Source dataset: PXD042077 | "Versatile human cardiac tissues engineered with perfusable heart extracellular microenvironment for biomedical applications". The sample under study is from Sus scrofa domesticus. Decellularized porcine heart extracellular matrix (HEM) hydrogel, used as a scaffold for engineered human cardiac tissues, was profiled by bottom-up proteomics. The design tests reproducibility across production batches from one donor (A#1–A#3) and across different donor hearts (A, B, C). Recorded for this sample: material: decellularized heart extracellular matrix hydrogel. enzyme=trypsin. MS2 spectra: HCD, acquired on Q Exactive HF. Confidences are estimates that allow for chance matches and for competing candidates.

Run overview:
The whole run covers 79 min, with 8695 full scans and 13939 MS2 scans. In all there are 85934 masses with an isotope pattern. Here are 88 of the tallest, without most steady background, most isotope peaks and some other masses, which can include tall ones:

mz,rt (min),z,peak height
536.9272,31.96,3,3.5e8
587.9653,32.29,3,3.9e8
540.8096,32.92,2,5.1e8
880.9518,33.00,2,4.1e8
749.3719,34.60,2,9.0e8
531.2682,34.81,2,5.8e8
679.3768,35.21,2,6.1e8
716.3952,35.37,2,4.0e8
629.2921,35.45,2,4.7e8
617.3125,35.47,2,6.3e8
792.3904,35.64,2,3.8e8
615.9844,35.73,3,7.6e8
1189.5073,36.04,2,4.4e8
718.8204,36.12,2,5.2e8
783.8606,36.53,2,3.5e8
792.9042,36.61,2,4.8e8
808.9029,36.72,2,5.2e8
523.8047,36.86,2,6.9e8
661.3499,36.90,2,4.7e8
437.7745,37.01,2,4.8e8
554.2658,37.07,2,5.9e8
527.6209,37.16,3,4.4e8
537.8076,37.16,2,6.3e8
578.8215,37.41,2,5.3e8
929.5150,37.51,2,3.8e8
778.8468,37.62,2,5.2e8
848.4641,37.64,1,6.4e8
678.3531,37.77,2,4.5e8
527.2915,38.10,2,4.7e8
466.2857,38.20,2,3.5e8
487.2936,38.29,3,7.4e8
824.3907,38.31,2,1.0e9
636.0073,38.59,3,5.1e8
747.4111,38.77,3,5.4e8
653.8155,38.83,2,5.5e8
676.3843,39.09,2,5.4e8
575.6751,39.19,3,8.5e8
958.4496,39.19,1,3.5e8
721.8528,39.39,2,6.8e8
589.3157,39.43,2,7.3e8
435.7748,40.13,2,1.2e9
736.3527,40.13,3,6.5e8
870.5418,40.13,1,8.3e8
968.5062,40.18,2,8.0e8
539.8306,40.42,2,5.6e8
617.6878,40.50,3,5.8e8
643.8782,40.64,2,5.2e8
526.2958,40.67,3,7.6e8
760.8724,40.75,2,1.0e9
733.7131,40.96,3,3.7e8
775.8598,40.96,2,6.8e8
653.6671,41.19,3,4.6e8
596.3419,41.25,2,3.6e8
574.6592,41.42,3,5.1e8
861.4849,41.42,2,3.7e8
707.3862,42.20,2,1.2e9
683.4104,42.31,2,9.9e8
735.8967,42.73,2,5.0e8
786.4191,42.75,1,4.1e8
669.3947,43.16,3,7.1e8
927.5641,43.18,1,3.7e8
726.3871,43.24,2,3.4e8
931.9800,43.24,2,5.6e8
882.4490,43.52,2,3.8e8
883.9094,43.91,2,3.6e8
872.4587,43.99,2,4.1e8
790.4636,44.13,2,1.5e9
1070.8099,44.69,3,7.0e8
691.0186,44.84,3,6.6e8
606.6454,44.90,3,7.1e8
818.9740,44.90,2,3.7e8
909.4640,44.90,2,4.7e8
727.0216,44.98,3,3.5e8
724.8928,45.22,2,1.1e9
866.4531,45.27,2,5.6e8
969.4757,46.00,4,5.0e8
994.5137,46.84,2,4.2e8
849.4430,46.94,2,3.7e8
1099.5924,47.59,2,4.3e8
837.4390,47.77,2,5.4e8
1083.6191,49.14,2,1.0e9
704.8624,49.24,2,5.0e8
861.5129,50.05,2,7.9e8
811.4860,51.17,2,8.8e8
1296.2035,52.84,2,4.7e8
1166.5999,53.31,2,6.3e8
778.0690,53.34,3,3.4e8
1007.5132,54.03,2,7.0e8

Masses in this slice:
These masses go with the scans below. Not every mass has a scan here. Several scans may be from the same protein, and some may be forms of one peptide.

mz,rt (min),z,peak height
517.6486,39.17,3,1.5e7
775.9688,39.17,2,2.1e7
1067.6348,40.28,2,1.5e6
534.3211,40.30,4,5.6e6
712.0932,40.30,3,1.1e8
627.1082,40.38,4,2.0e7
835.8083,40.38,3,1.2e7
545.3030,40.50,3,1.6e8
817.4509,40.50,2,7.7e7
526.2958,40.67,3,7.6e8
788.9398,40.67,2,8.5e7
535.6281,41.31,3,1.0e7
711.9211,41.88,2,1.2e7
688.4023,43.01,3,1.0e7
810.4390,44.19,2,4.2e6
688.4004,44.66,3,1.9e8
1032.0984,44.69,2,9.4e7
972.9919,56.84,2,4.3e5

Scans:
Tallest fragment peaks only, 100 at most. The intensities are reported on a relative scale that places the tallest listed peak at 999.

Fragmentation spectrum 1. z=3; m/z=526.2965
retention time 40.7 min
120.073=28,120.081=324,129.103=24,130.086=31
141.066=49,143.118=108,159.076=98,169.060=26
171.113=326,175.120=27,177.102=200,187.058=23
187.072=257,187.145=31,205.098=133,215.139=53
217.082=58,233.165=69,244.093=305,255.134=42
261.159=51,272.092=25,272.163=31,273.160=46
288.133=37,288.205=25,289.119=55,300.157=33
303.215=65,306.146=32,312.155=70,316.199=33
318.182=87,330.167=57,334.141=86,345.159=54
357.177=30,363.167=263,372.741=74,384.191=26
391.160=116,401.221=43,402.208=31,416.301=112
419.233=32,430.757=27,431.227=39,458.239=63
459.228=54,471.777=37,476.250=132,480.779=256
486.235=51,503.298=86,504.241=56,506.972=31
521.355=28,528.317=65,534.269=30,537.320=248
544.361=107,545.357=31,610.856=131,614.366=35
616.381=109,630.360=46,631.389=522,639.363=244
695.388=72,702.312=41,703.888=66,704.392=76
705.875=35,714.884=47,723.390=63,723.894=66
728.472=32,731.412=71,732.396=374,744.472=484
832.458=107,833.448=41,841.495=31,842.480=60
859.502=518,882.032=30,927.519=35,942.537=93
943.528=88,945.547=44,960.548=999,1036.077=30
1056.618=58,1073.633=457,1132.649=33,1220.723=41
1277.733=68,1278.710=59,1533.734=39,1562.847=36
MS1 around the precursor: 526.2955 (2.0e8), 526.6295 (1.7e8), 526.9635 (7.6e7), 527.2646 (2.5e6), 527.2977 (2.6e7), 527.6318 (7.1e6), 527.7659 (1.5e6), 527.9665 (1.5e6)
Possible identities:
1. IGEGFLTDLSQLRK [99%]
Marked peaks: {"y(8)": 960.548, "y(5)": 631.389, "y(7)": 859.502, "y(6)": 744.472, "y(9)": 1073.633, "y(13)++": 732.396, "b(2)": 171.113, "Imm-F": 120.081, "GEG internal": 244.093, "GE internal": 187.072, "y(8)++": 480.779, "y(9)++": 537.320, "y(11)++": 639.363, "GF-CO internal": 177.102, "GF internal": 205.098, "a(5)": 476.250, "y(10)++": 610.856, "GEGF internal": 391.160, "y(3)": 416.301, "a(2)": 143.118, "y(4)": 544.361, "GE-CO internal": 159.076, "y(8)-H2O": 942.537, "y(8)-NH3": 943.528, "GFL internal": 318.182, "EGF internal": 334.141, "y(12)++ isotope": 704.392, "y(6)++": 372.741, "LTD-H2O internal": 312.155, "FL-CO internal": 233.165, "y(11)": 1277.733, "y(12)++": 703.888, "y(13)-H2O++ isotope": 723.894, "y(9)-H2O++": 528.317, "y(2)": 303.215, "y(13)-H2O++": 723.390, "y(7)-NH3": 842.480, "TD internal": 217.082, "y(9)-NH3": 1056.618, "LTD internal": 330.167, "b(5)": 504.241, "LT internal": 215.139, "b(5)-H2O": 486.235, "FL internal": 261.159, "y(11)-H2O++": 630.360, "y(8)-H2O++": 471.777, "y(5)-NH3": 614.366, "y(5)++": 316.199, "b(3)": 300.157, "GFLT internal": 419.233, "a(3)": 272.163, "y(7)-H2O": 841.495, "y(1)-NH3": 130.086, "LT-CO internal": 187.145, "b(4)": 357.177, "GE-H2O internal": 169.060, "y(1)-H2O": 129.103}

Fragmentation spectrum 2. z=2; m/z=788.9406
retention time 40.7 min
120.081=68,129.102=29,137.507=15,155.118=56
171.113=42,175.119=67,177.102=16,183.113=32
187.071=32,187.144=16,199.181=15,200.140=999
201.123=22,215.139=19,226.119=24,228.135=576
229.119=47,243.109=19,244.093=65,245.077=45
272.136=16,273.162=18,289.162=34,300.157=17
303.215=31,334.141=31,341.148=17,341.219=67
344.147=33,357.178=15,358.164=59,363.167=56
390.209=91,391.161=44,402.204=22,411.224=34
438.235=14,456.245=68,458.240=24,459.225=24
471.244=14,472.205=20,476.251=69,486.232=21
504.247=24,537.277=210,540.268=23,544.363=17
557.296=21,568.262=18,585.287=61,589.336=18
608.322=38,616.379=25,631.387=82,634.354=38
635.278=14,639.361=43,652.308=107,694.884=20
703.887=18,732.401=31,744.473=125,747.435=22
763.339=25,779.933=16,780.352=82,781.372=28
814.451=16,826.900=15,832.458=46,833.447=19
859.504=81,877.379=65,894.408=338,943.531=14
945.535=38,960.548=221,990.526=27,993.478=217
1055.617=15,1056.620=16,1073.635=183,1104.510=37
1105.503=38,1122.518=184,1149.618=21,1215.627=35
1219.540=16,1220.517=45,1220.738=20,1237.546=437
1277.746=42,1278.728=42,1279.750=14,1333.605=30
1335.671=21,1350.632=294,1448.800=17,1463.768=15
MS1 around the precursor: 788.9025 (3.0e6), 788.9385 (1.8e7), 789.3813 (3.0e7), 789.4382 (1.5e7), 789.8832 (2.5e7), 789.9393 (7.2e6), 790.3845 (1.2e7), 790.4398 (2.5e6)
The same neutral mass as scan 1, at another charge and at about the same time. Shared peaks include that scan's y(5), y(6), y(7), y(8), y(9), y(11)++, y(12)++ and y(13)++.
Possible identities:
1. IGEGFLTDLSQLRK [99%]
Marked peaks: {"y(8)": 960.548, "y(9)": 1073.635, "y(6)": 744.473, "y(5)": 631.387, "y(7)": 859.504, "a(5)": 476.251, "Imm-F": 120.081, "y(11)++": 639.361, "b(2)": 171.113, "y(13)++": 732.401, "y(2)": 303.215, "y(1)-H2O": 129.102, "b(5)": 504.247, "b(5)-H2O": 486.232, "y(12)-H2O++": 694.884, "y(12)++": 703.887, "b(3)": 300.157, "y(4)": 544.363, "p-H2O++": 779.933, "y(9)-NH3": 1056.620, "y(13)": 1463.768, "b(4)": 357.178, "y(9)-H2O": 1055.617, "y(8)-NH3": 943.531}

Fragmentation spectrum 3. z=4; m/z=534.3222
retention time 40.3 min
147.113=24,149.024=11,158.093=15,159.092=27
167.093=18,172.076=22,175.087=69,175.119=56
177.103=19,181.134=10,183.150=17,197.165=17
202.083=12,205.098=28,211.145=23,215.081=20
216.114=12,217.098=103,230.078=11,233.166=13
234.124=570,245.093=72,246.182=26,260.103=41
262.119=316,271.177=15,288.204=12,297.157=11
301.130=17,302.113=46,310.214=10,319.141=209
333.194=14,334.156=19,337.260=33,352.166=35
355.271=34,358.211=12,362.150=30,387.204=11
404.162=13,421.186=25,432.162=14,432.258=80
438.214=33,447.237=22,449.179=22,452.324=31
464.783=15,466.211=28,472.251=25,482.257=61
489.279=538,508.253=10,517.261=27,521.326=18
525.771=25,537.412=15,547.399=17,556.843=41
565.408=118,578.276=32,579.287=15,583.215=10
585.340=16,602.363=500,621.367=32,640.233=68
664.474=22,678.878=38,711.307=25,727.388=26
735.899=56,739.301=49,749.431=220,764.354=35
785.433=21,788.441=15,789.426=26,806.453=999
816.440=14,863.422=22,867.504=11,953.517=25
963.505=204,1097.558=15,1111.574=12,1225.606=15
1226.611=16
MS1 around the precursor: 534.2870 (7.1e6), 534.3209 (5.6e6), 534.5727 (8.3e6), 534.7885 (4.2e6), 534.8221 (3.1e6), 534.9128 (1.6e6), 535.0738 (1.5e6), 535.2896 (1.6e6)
Possible identities:
1. KLLPLVNDEALIRDVAQVK [90%]
Marked peaks: {"b(5)": 565.408, "y(13)++": 735.899, "y(10)++": 556.843, "y(12)++": 678.878, "b(3)": 355.271, "b(3)-H2O": 337.260, "y(11)++": 621.367, "b(4)": 452.324, "y(13)-NH3++": 727.388, "y(2)": 246.182, "y(1)": 147.113, "b(6)": 664.474, "y(14)++": 785.433, "y(9)++": 521.326, "b(5)-H2O": 547.399, "a(5)": 537.412, "y(8)++": 464.783}
Probably co-isolated: NFGFLGGSLR (2+), giving y(1) 175.119, b(2) 262.119, y(2) 288.204, b(3) 319.141, y(4) 432.258, b(4) 466.211, y(5) 489.279, y(6) 602.363, y(7) 749.431, y(8) 806.453, y(9) 953.517

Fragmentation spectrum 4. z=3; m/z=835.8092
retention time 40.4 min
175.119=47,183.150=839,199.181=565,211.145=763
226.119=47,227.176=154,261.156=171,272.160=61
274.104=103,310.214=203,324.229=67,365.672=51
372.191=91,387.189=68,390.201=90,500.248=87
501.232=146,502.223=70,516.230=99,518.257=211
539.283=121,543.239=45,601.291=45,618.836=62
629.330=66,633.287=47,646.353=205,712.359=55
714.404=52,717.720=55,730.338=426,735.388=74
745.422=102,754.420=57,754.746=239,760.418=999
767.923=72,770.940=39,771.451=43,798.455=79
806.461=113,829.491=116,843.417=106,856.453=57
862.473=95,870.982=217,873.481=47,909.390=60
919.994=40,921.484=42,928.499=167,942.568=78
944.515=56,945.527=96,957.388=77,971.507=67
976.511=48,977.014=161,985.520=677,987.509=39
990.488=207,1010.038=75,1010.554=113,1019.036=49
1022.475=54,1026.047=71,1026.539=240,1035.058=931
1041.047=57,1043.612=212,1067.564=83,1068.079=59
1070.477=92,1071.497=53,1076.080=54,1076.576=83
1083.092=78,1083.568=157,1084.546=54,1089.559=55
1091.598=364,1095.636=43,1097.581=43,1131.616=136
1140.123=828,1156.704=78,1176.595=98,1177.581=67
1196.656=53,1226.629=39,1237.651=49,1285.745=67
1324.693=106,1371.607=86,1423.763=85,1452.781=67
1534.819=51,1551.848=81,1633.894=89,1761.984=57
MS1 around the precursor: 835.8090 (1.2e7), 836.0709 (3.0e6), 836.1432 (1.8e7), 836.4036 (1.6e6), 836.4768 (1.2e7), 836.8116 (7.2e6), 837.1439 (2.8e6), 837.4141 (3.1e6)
Possible identities:
1. LLPLVNDEALIRDVAQVKQENK [99%]
Marked peaks: {"y(20)+++": 760.418, "y(18)++": 1035.058, "LP-CO internal": 183.150, "y(20)++": 1140.123, "LP internal": 211.145, "y(17)++": 985.520, "a(2)": 199.181, "y(19)++": 1091.598, "y(15)++": 870.982, "y(4)": 518.257, "y(5)": 646.353, "PLV internal": 310.214, "y(2)": 261.156, "y(16)++": 928.499, "y(17)-NH3++": 977.014, "b(2)": 227.176, "y(4)-NH3": 501.232, "y(20)-NH3++": 1131.616, "PLVND internal": 539.283, "y(14)++": 806.461, "y(6)": 745.422, "y(15)-NH3++": 862.473, "y(3)-H2O": 372.191, "y(3)": 390.201, "y(4)-H2O": 500.248, "y(19)-NH3++": 1083.092, "y(18)-H2O++": 1026.047, "b(3)": 324.229, "y(5)-NH3": 629.330, "y(7)-NH3": 856.453, "y(8)": 944.515, "y(21)++": 1196.656, "y(12)++": 714.404, "y(17)-H2O++": 976.511, "y(7)": 873.481, "y(16)-NH3++": 919.994, "y(13)++": 770.940}

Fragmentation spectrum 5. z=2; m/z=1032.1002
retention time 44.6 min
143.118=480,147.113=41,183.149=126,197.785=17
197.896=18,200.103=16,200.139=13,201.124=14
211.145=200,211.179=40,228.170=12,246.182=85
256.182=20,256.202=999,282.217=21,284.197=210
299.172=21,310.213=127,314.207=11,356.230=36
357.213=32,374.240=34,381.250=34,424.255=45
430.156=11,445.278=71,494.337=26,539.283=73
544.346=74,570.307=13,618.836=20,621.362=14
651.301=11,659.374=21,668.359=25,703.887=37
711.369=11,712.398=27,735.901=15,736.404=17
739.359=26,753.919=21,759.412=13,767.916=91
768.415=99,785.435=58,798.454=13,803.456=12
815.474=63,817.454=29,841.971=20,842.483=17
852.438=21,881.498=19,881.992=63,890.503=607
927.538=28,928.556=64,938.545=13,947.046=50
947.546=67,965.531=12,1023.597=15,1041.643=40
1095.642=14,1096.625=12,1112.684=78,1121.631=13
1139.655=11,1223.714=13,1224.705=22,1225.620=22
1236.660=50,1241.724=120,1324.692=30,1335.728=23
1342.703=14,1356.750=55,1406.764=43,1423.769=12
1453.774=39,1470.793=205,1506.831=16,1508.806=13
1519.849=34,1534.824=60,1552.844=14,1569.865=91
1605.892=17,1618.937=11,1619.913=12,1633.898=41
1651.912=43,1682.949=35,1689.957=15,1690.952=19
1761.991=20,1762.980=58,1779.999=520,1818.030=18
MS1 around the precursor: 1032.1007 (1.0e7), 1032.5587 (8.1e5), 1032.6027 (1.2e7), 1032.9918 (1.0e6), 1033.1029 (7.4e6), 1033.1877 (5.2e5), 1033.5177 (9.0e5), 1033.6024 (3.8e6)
Compared with scan 3, this peptide measures about 71.07 Da lighter. Recurring here: that scan's y(1), y(2), y(11)++, y(13)++ and y(14)++. Shifted by that mass: that scan's b(3) to 284.197 (b(2) here), b(4) to 381.250 (b(3) here), b(5) to 494.337 (b(4) here).
Possible identities:
1. [Carbamidomethyl]-LLPLVNDEALIRDVAQVK [85%]
Marked peaks: {"a(2)": 256.202, "y(16)++": 890.503, "y(16)": 1779.999, "a(1)": 143.118, "b(2)": 284.197, "y(13)": 1470.793, "LP internal": 211.145, "PLV internal": 310.213, "LP-CO internal": 183.149, "y(11)": 1241.724, "y(14)": 1569.865, "y(2)": 246.182, "y(10)": 1112.684, "y(5)": 544.346, "PLVND internal": 539.283, "y(4)": 445.278, "y(17)++ isotope": 947.546, "y(8)": 928.556, "y(16)-NH3++": 881.992, "y(7)": 815.474, "y(14)++": 785.435, "y(16)-NH3": 1762.980, "y(12)": 1356.750, "y(17)++": 947.046, "PLVN internal": 424.255, "y(1)": 147.113, "y(9)": 1041.643, "y(13)-NH3": 1453.774, "y(3)-H2O": 356.230, "y(15)": 1682.949, "b(13)": 1519.849, "y(3)": 374.240, "b(3)": 381.250, "y(3)-NH3": 357.213, "b(4)": 494.337, "y(11)-NH3": 1224.705, "VAQ internal": 299.172, "y(6)": 659.374, "y(15)++": 841.971, "y(16)-H2O": 1761.991, "b(15) isotope": 1690.952, "y(16)-H2O++": 881.498, "b(16)": 1818.030, "y(13)++ isotope": 736.404, "AQ internal": 200.103, "y(13)++": 735.901, "b(15)": 1689.957, "y(11)++": 621.362, "y(14)-NH3": 1552.844, "y(7)-NH3": 798.454, "y(11)-H2O": 1223.714, "y(2)-H2O": 228.170, "NDEA internal": 430.156}

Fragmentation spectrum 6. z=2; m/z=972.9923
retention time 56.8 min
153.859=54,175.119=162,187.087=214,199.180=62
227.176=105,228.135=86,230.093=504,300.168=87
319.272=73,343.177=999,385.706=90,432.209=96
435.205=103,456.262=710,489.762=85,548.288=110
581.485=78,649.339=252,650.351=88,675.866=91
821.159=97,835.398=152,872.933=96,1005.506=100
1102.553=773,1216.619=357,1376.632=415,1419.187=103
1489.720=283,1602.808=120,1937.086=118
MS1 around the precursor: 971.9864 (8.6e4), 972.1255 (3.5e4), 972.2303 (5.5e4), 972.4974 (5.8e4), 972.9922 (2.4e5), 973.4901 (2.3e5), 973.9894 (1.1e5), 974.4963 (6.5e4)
Possible identities:
1. [Carbamyl]-WLLLC[Carbamidomethyl]NPGLADTIMER [85%]
Marked peaks: {"b(2)": 343.177, "y(10)": 1102.553, "b(3)": 456.262, "b(1)": 230.093, "y(12)": 1376.632, "y(11)": 1216.619, "y(13)": 1489.720, "y(5)": 649.339, "y(1)": 175.119, "y(7)": 835.398, "y(14)": 1602.808, "y(4)": 548.288, "LL internal": 227.176, "y(3)": 435.205, "y(9)": 1005.506, "LL-CO internal": 199.180}

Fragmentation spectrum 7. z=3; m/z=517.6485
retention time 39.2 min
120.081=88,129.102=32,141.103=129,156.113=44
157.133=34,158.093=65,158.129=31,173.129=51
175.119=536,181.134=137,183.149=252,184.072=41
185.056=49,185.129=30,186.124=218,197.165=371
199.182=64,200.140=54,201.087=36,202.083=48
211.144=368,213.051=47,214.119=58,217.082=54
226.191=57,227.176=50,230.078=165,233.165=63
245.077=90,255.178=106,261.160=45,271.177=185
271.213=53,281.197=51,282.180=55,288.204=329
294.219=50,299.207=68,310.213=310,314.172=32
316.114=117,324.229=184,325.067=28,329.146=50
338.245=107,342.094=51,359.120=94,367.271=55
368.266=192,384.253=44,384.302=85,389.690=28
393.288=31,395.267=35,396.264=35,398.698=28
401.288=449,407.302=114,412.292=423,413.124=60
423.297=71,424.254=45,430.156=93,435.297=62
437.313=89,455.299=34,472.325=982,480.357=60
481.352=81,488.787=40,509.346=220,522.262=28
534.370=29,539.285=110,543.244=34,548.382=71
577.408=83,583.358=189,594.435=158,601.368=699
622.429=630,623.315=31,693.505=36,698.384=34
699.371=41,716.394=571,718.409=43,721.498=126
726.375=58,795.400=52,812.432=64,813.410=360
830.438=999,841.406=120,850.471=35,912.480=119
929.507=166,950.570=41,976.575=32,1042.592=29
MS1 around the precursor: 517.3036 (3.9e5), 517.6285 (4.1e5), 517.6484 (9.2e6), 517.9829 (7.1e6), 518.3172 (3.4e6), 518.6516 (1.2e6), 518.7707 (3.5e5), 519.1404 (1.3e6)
Possible identities:
1. [Carbamidomethyl]-KLLPLVNDEALIR [90%]
Marked peaks: {"y(7)": 830.438, "y(4)": 472.325, "y(5)": 601.368, "b(5)": 622.429, "y(6)": 716.394, "y(1)": 175.119, "y(3)": 401.288, "b(3)": 412.292, "LP internal": 211.144, "y(7)-NH3": 813.410, "y(2)": 288.204, "PLV internal": 310.213, "LP-CO internal": 183.149, "b(4)": 509.346, "b(1)": 186.124, "y(5)-H2O": 583.358, "y(2)-NH3": 271.177, "LLP internal": 324.229, "y(8)": 929.507, "ND internal": 230.078, "a(5)": 594.435, "b(2)-H2O++": 141.103, "b(6)": 721.498, "y(8)-NH3": 912.480, "DEA internal": 316.114, "PLVND internal": 539.285, "b(4)++": 255.178, "NDE internal": 359.120, "NDEA internal": 430.156, "DE internal": 245.077, "LLPL internal": 437.313, "a(3)": 384.302, "a(4)": 481.352, "LPLV internal": 423.297, "b(2)": 299.207, "y(1)-NH3": 158.093, "y(7)-H2O": 812.432, "LL-CO internal": 199.182, "VN internal": 214.119, "b(2)-NH3": 282.180, "DE-CO internal": 217.082, "a(2)": 271.213, "b(2)-H2O": 281.197, "VND internal": 329.146, "LL internal": 227.176, "ND-CO internal": 202.083, "PLVN internal": 424.254, "y(6)-NH3": 699.371, "b(8)": 950.570, "EA internal": 201.087, "a(6)": 693.505, "b(3)-NH3": 395.267, "AL-CO internal": 157.133, "y(6)-H2O": 698.384, "y(4)-NH3": 455.299, "EAL internal": 314.172, "a(1)": 158.129, "AL internal": 185.129, "y(9)": 1042.592}

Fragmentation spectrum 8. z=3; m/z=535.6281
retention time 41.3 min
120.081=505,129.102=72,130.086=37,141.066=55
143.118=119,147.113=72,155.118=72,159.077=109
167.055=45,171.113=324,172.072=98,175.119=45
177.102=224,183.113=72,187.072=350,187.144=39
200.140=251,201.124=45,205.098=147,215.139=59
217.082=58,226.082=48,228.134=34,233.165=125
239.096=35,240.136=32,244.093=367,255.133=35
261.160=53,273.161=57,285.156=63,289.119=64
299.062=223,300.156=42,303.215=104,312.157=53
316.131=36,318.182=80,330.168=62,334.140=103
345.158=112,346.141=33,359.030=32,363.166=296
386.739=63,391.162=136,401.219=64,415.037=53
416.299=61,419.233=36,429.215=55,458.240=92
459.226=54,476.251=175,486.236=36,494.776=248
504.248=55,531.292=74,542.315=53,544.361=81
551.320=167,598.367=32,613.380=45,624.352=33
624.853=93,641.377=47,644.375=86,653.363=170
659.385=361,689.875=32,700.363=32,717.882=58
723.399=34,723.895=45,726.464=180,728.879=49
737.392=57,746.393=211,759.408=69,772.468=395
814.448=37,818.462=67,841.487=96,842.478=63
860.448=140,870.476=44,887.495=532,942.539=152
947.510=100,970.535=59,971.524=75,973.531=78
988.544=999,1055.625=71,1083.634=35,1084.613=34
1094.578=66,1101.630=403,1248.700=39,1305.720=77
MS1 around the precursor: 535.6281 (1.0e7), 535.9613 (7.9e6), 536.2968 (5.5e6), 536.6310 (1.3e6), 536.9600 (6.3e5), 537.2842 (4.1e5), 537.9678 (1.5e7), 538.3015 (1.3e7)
Against scan 1, the neutral mass is about 27.99 Da heavier. The peaks in common include that scan's b(2), b(3), b(5), y(2), y(3) and y(4). Shifted by that mass, divided by the ion's charge: that scan's y(5) to 659.385, y(6) to 772.468, y(6)++ to 386.739, y(7) to 887.495, y(8) to 988.544.
Possible identities:
1. IGEGFLTDLS[Formyl]QLRK [90%]
Marked peaks: {"y(8)": 988.544, "y(7)": 887.495, "Imm-F": 120.081, "y(9)": 1101.630, "y(6)": 772.468, "S[Formyl]Q internal": 244.093, "y(5)": 659.385, "GE internal": 187.072, "b(2)": 171.113, "y(3)-NH3++": 200.140, "y(8)++": 494.776, "GF-CO internal": 177.102, "y(13)++": 746.393, "a(5)": 476.251, "y(11)++": 653.363, "y(9)++": 551.320, "GF internal": 205.098, "GEGF internal": 391.162, "FL-CO internal": 233.165, "a(2)": 143.118, "GE-CO internal": 159.077, "y(2)": 303.215, "EGF internal": 334.140, "y(10)++": 624.853, "y(4)": 544.361, "GFL internal": 318.182, "y(11)": 1305.720, "y(8)-NH3": 971.524, "y(1)-H2O": 129.102, "y(1)": 147.113, "y(6)++": 386.739, "LTD internal": 330.168, "y(3)": 416.299, "LT internal": 215.139, "y(8)-H2O": 970.535, "TD internal": 217.082, "y(12)++": 717.882, "y(13)-H2O++": 737.392, "b(5)": 504.248, "FL internal": 261.160, "y(9)-H2O++": 542.315, "LTD-H2O internal": 312.157, "S[Formyl]Q-H2O internal": 226.082, "y(5)-H2O": 641.377, "y(7)-NH3": 870.476, "b(3)": 300.156, "LT-CO internal": 187.144, "y(10)": 1248.700, "y(1)-NH3": 130.086, "b(5)-H2O": 486.236, "EGF-H2O internal": 316.131, "GFLT internal": 419.233, "y(9)-NH3": 1084.613, "b(7)-H2O": 700.363}

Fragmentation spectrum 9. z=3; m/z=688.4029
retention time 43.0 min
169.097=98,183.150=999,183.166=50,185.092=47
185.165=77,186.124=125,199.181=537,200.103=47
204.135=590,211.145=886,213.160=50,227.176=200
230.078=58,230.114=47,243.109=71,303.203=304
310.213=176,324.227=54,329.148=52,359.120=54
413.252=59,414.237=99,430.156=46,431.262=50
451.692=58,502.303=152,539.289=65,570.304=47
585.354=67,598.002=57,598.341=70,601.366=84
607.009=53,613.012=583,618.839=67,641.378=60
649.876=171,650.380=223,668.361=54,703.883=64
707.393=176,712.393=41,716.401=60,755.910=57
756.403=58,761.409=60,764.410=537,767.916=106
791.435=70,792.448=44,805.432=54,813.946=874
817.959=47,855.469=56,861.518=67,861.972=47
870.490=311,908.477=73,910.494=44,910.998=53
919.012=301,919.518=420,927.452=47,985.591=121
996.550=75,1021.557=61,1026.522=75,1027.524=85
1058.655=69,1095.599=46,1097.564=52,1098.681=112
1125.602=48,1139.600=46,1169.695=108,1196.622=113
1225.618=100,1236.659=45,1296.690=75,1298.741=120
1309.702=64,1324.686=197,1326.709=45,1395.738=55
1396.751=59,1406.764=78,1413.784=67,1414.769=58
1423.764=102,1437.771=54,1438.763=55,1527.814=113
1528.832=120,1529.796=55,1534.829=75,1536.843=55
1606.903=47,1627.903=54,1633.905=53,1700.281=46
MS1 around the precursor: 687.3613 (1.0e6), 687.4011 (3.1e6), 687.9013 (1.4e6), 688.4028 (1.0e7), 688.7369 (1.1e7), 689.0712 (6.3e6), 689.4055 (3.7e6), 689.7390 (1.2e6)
Possible identities: none found

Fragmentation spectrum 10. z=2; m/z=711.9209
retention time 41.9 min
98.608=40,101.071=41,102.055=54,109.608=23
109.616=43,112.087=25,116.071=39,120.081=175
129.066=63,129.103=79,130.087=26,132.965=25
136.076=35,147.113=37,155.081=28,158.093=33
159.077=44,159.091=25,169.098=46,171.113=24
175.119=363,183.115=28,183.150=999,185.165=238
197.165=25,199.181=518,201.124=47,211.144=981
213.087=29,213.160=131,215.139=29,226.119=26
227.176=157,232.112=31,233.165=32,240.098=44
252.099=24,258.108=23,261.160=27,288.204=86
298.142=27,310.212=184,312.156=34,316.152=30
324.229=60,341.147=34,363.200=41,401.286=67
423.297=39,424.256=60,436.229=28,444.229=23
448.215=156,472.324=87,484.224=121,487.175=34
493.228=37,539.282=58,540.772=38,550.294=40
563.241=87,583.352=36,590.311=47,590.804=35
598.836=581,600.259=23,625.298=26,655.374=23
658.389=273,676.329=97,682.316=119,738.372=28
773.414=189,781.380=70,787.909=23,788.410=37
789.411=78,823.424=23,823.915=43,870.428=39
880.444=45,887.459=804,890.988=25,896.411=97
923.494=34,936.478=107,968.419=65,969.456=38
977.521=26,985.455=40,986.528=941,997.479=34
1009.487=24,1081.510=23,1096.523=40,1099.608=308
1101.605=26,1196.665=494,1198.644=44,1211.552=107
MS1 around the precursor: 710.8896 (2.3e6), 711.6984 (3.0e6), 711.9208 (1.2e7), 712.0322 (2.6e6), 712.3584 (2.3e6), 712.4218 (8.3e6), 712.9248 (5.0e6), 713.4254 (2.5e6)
Compared with scan 7, this peptide measures about 128.10 Da lighter. The peaks in common include scan 7's y(1), y(2), y(3) and y(4).
Possible identities:
1. LLPLVNDE[Carbamidomethyl]ALIR [75%]
Marked peaks: {"LP-CO internal": 183.150, "LP internal": 211.144, "y(8)": 986.528, "y(7)": 887.459, "y(10)++": 598.836, "a(2)": 199.181, "y(10)": 1196.665, "y(1)": 175.119, "y(9)": 1099.608, "y(5)": 658.389, "LV-CO internal": 185.165, "y(6)": 773.414, "PLV internal": 310.212, "b(2)": 227.176, "LV internal": 213.160, "y(4)": 472.324, "y(2)": 288.204, "y(3)": 401.286, "PLVN internal": 424.256, "b(3)": 324.229, "PLVND internal": 539.282, "E[Carbamidomethyl]A-H2O internal": 240.098, "LPLV internal": 423.297, "y(7)-NH3": 870.428, "NDE[Carbamidomethyl]A internal": 487.175, "y(1)-NH3": 158.093, "Imm-R-NH3": 112.087, "y(7)++": 444.229, "E[Carbamidomethyl]A internal": 258.108, "y(11)++": 655.374}

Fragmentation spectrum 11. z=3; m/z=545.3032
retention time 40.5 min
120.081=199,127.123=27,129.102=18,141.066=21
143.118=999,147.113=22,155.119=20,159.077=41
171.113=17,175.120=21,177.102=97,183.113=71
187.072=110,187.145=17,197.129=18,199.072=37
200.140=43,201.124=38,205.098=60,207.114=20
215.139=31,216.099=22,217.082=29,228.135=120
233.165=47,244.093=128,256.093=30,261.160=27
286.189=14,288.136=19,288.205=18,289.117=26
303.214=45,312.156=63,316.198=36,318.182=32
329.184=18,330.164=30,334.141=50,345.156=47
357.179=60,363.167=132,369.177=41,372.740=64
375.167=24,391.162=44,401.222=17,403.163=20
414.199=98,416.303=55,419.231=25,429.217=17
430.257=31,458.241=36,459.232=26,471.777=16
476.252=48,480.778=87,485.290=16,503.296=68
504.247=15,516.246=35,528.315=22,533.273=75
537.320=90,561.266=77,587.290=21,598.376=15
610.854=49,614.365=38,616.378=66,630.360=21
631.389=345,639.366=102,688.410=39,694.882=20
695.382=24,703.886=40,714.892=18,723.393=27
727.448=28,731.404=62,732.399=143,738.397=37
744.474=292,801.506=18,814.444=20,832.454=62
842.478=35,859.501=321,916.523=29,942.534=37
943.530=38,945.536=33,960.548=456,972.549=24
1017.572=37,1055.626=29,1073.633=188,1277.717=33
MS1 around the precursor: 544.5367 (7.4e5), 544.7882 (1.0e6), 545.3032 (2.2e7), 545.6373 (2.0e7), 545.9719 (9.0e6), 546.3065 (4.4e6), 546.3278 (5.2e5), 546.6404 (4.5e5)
Compared with scan 1, the neutral mass is about 57.02 Da heavier. Recurring here: scan 1's y(8)++, y(9), y(9)++, y(10)++, y(11), y(11)++, y(12)++ and y(13)++. Shifted by that mass: that scan's b(2) to 228.135, b(3) to 357.179, b(4) to 414.199, b(5) to 561.266.
Possible identities:
1. [Carbamidomethyl]-IGEGFLTDLSQLRK [90%]
Marked peaks: {"a(1)": 143.118, "y(8)": 960.548, "y(5)": 631.389, "y(7)": 859.501, "y(6)": 744.474, "Imm-F": 120.081, "y(9)": 1073.633, "y(13)++": 732.399, "GEG internal": 244.093, "b(2)": 228.135, "GE internal": 187.072, "y(11)++": 639.366, "b(4)": 414.199, "GF-CO internal": 177.102, "y(9)++": 537.320, "y(8)++": 480.778, "b(5)": 561.266, "a(5)": 533.273, "LS-H2O internal": 183.113, "y(6)++": 372.740, "LTD-H2O internal": 312.156, "b(3)": 357.179, "GF internal": 205.098, "y(3)": 416.303, "EGF internal": 334.141, "y(10)++": 610.854, "FL-CO internal": 233.165, "y(2)": 303.214, "GEGF internal": 391.162, "a(2)": 200.140, "GE-CO internal": 159.077, "y(12)++": 703.886, "y(8)-NH3": 943.530, "y(5)-NH3": 614.365, "LS internal": 201.124, "y(8)-H2O": 942.534, "TD-H2O internal": 199.072, "y(5)++": 316.198, "y(7)-NH3": 842.478, "y(11)": 1277.717, "GFL internal": 318.182, "y(7)++": 430.257, "LT internal": 215.139, "LTD internal": 330.164, "y(9)-H2O": 1055.626, "TD internal": 217.082, "y(6)-NH3": 727.448, "FL internal": 261.160, "y(13)-H2O++": 723.393, "GFLT internal": 419.231, "y(12)-H2O++ isotope": 695.382, "y(9)-H2O++": 528.315, "SQ internal": 216.099, "y(1)": 147.113, "y(11)-H2O++": 630.360, "y(12)-H2O++": 694.882, "y(1)-H2O": 129.102, "a(3)": 329.184, "LT-H2O internal": 197.129, "LT-CO internal": 187.145, "b(1)": 171.113, "y(8)-H2O++": 471.777, "y(2)-NH3": 286.189}

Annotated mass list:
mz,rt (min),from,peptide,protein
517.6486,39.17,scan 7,[Carbamidomethyl]-KLLPLVNDEALIR,"Alpha-1,4 glucan phosphorylase (A0A4X1V5I1)"
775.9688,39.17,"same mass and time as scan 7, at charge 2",[Carbamidomethyl]-KLLPLVNDEALIR,"Alpha-1,4 glucan phosphorylase (A0A4X1V5I1)"
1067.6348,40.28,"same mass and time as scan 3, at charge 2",KLLPLVNDEALIRDVAQVK,"Alpha-1,4 glucan phosphorylase (A0A4X1V5I1)"
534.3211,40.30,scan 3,KLLPLVNDEALIRDVAQVK,"Alpha-1,4 glucan phosphorylase (A0A4X1V5I1)"
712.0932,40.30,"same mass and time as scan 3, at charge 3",KLLPLVNDEALIRDVAQVK,"Alpha-1,4 glucan phosphorylase (A0A4X1V5I1)"
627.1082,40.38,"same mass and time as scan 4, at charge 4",LLPLVNDEALIRDVAQVKQENK,"Alpha-1,4 glucan phosphorylase (A0A4X1V5I1)"
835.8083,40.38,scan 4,LLPLVNDEALIRDVAQVKQENK,"Alpha-1,4 glucan phosphorylase (A0A4X1V5I1)"
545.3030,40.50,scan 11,[Carbamidomethyl]-IGEGFLTDLSQLRK,"Alpha-1,4 glucan phosphorylase (A0A4X1V5I1)"
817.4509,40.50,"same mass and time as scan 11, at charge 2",[Carbamidomethyl]-IGEGFLTDLSQLRK,"Alpha-1,4 glucan phosphorylase (A0A4X1V5I1)"
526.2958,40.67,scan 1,IGEGFLTDLSQLRK,"Alpha-1,4 glucan phosphorylase (A0A4X1V5I1)"
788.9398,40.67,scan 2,IGEGFLTDLSQLRK,"Alpha-1,4 glucan phosphorylase (A0A4X1V5I1)"
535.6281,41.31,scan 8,IGEGFLTDLS[Formyl]QLRK,"Alpha-1,4 glucan phosphorylase (A0A4X1V5I1)"
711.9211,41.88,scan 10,LLPLVNDE[Carbamidomethyl]ALIR (uncertain),"Alpha-1,4 glucan phosphorylase (A0A4X1V5I1), if the peptide is right"
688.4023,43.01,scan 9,unassigned,-
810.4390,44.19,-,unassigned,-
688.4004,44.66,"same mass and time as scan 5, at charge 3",[Carbamidomethyl]-LLPLVNDEALIRDVAQVK,"Alpha-1,4 glucan phosphorylase (A0A4X1V5I1)"
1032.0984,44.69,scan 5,[Carbamidomethyl]-LLPLVNDEALIRDVAQVK,"Alpha-1,4 glucan phosphorylase (A0A4X1V5I1)"
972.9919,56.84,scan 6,[Carbamyl]-WLLLC[Carbamidomethyl]NPGLADTIMER,"Alpha-1,4 glucan phosphorylase (A0A4X1V5I1)"

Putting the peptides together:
- Scans 1, 2, 3, 4, 5, 6, 7, 8 and 11: 6 peptides of Alpha-1,4 glucan phosphorylase (A0A4X1V5I1). These scans cover residues 492-543 of its 843 residues. Scan 10 may belong here too.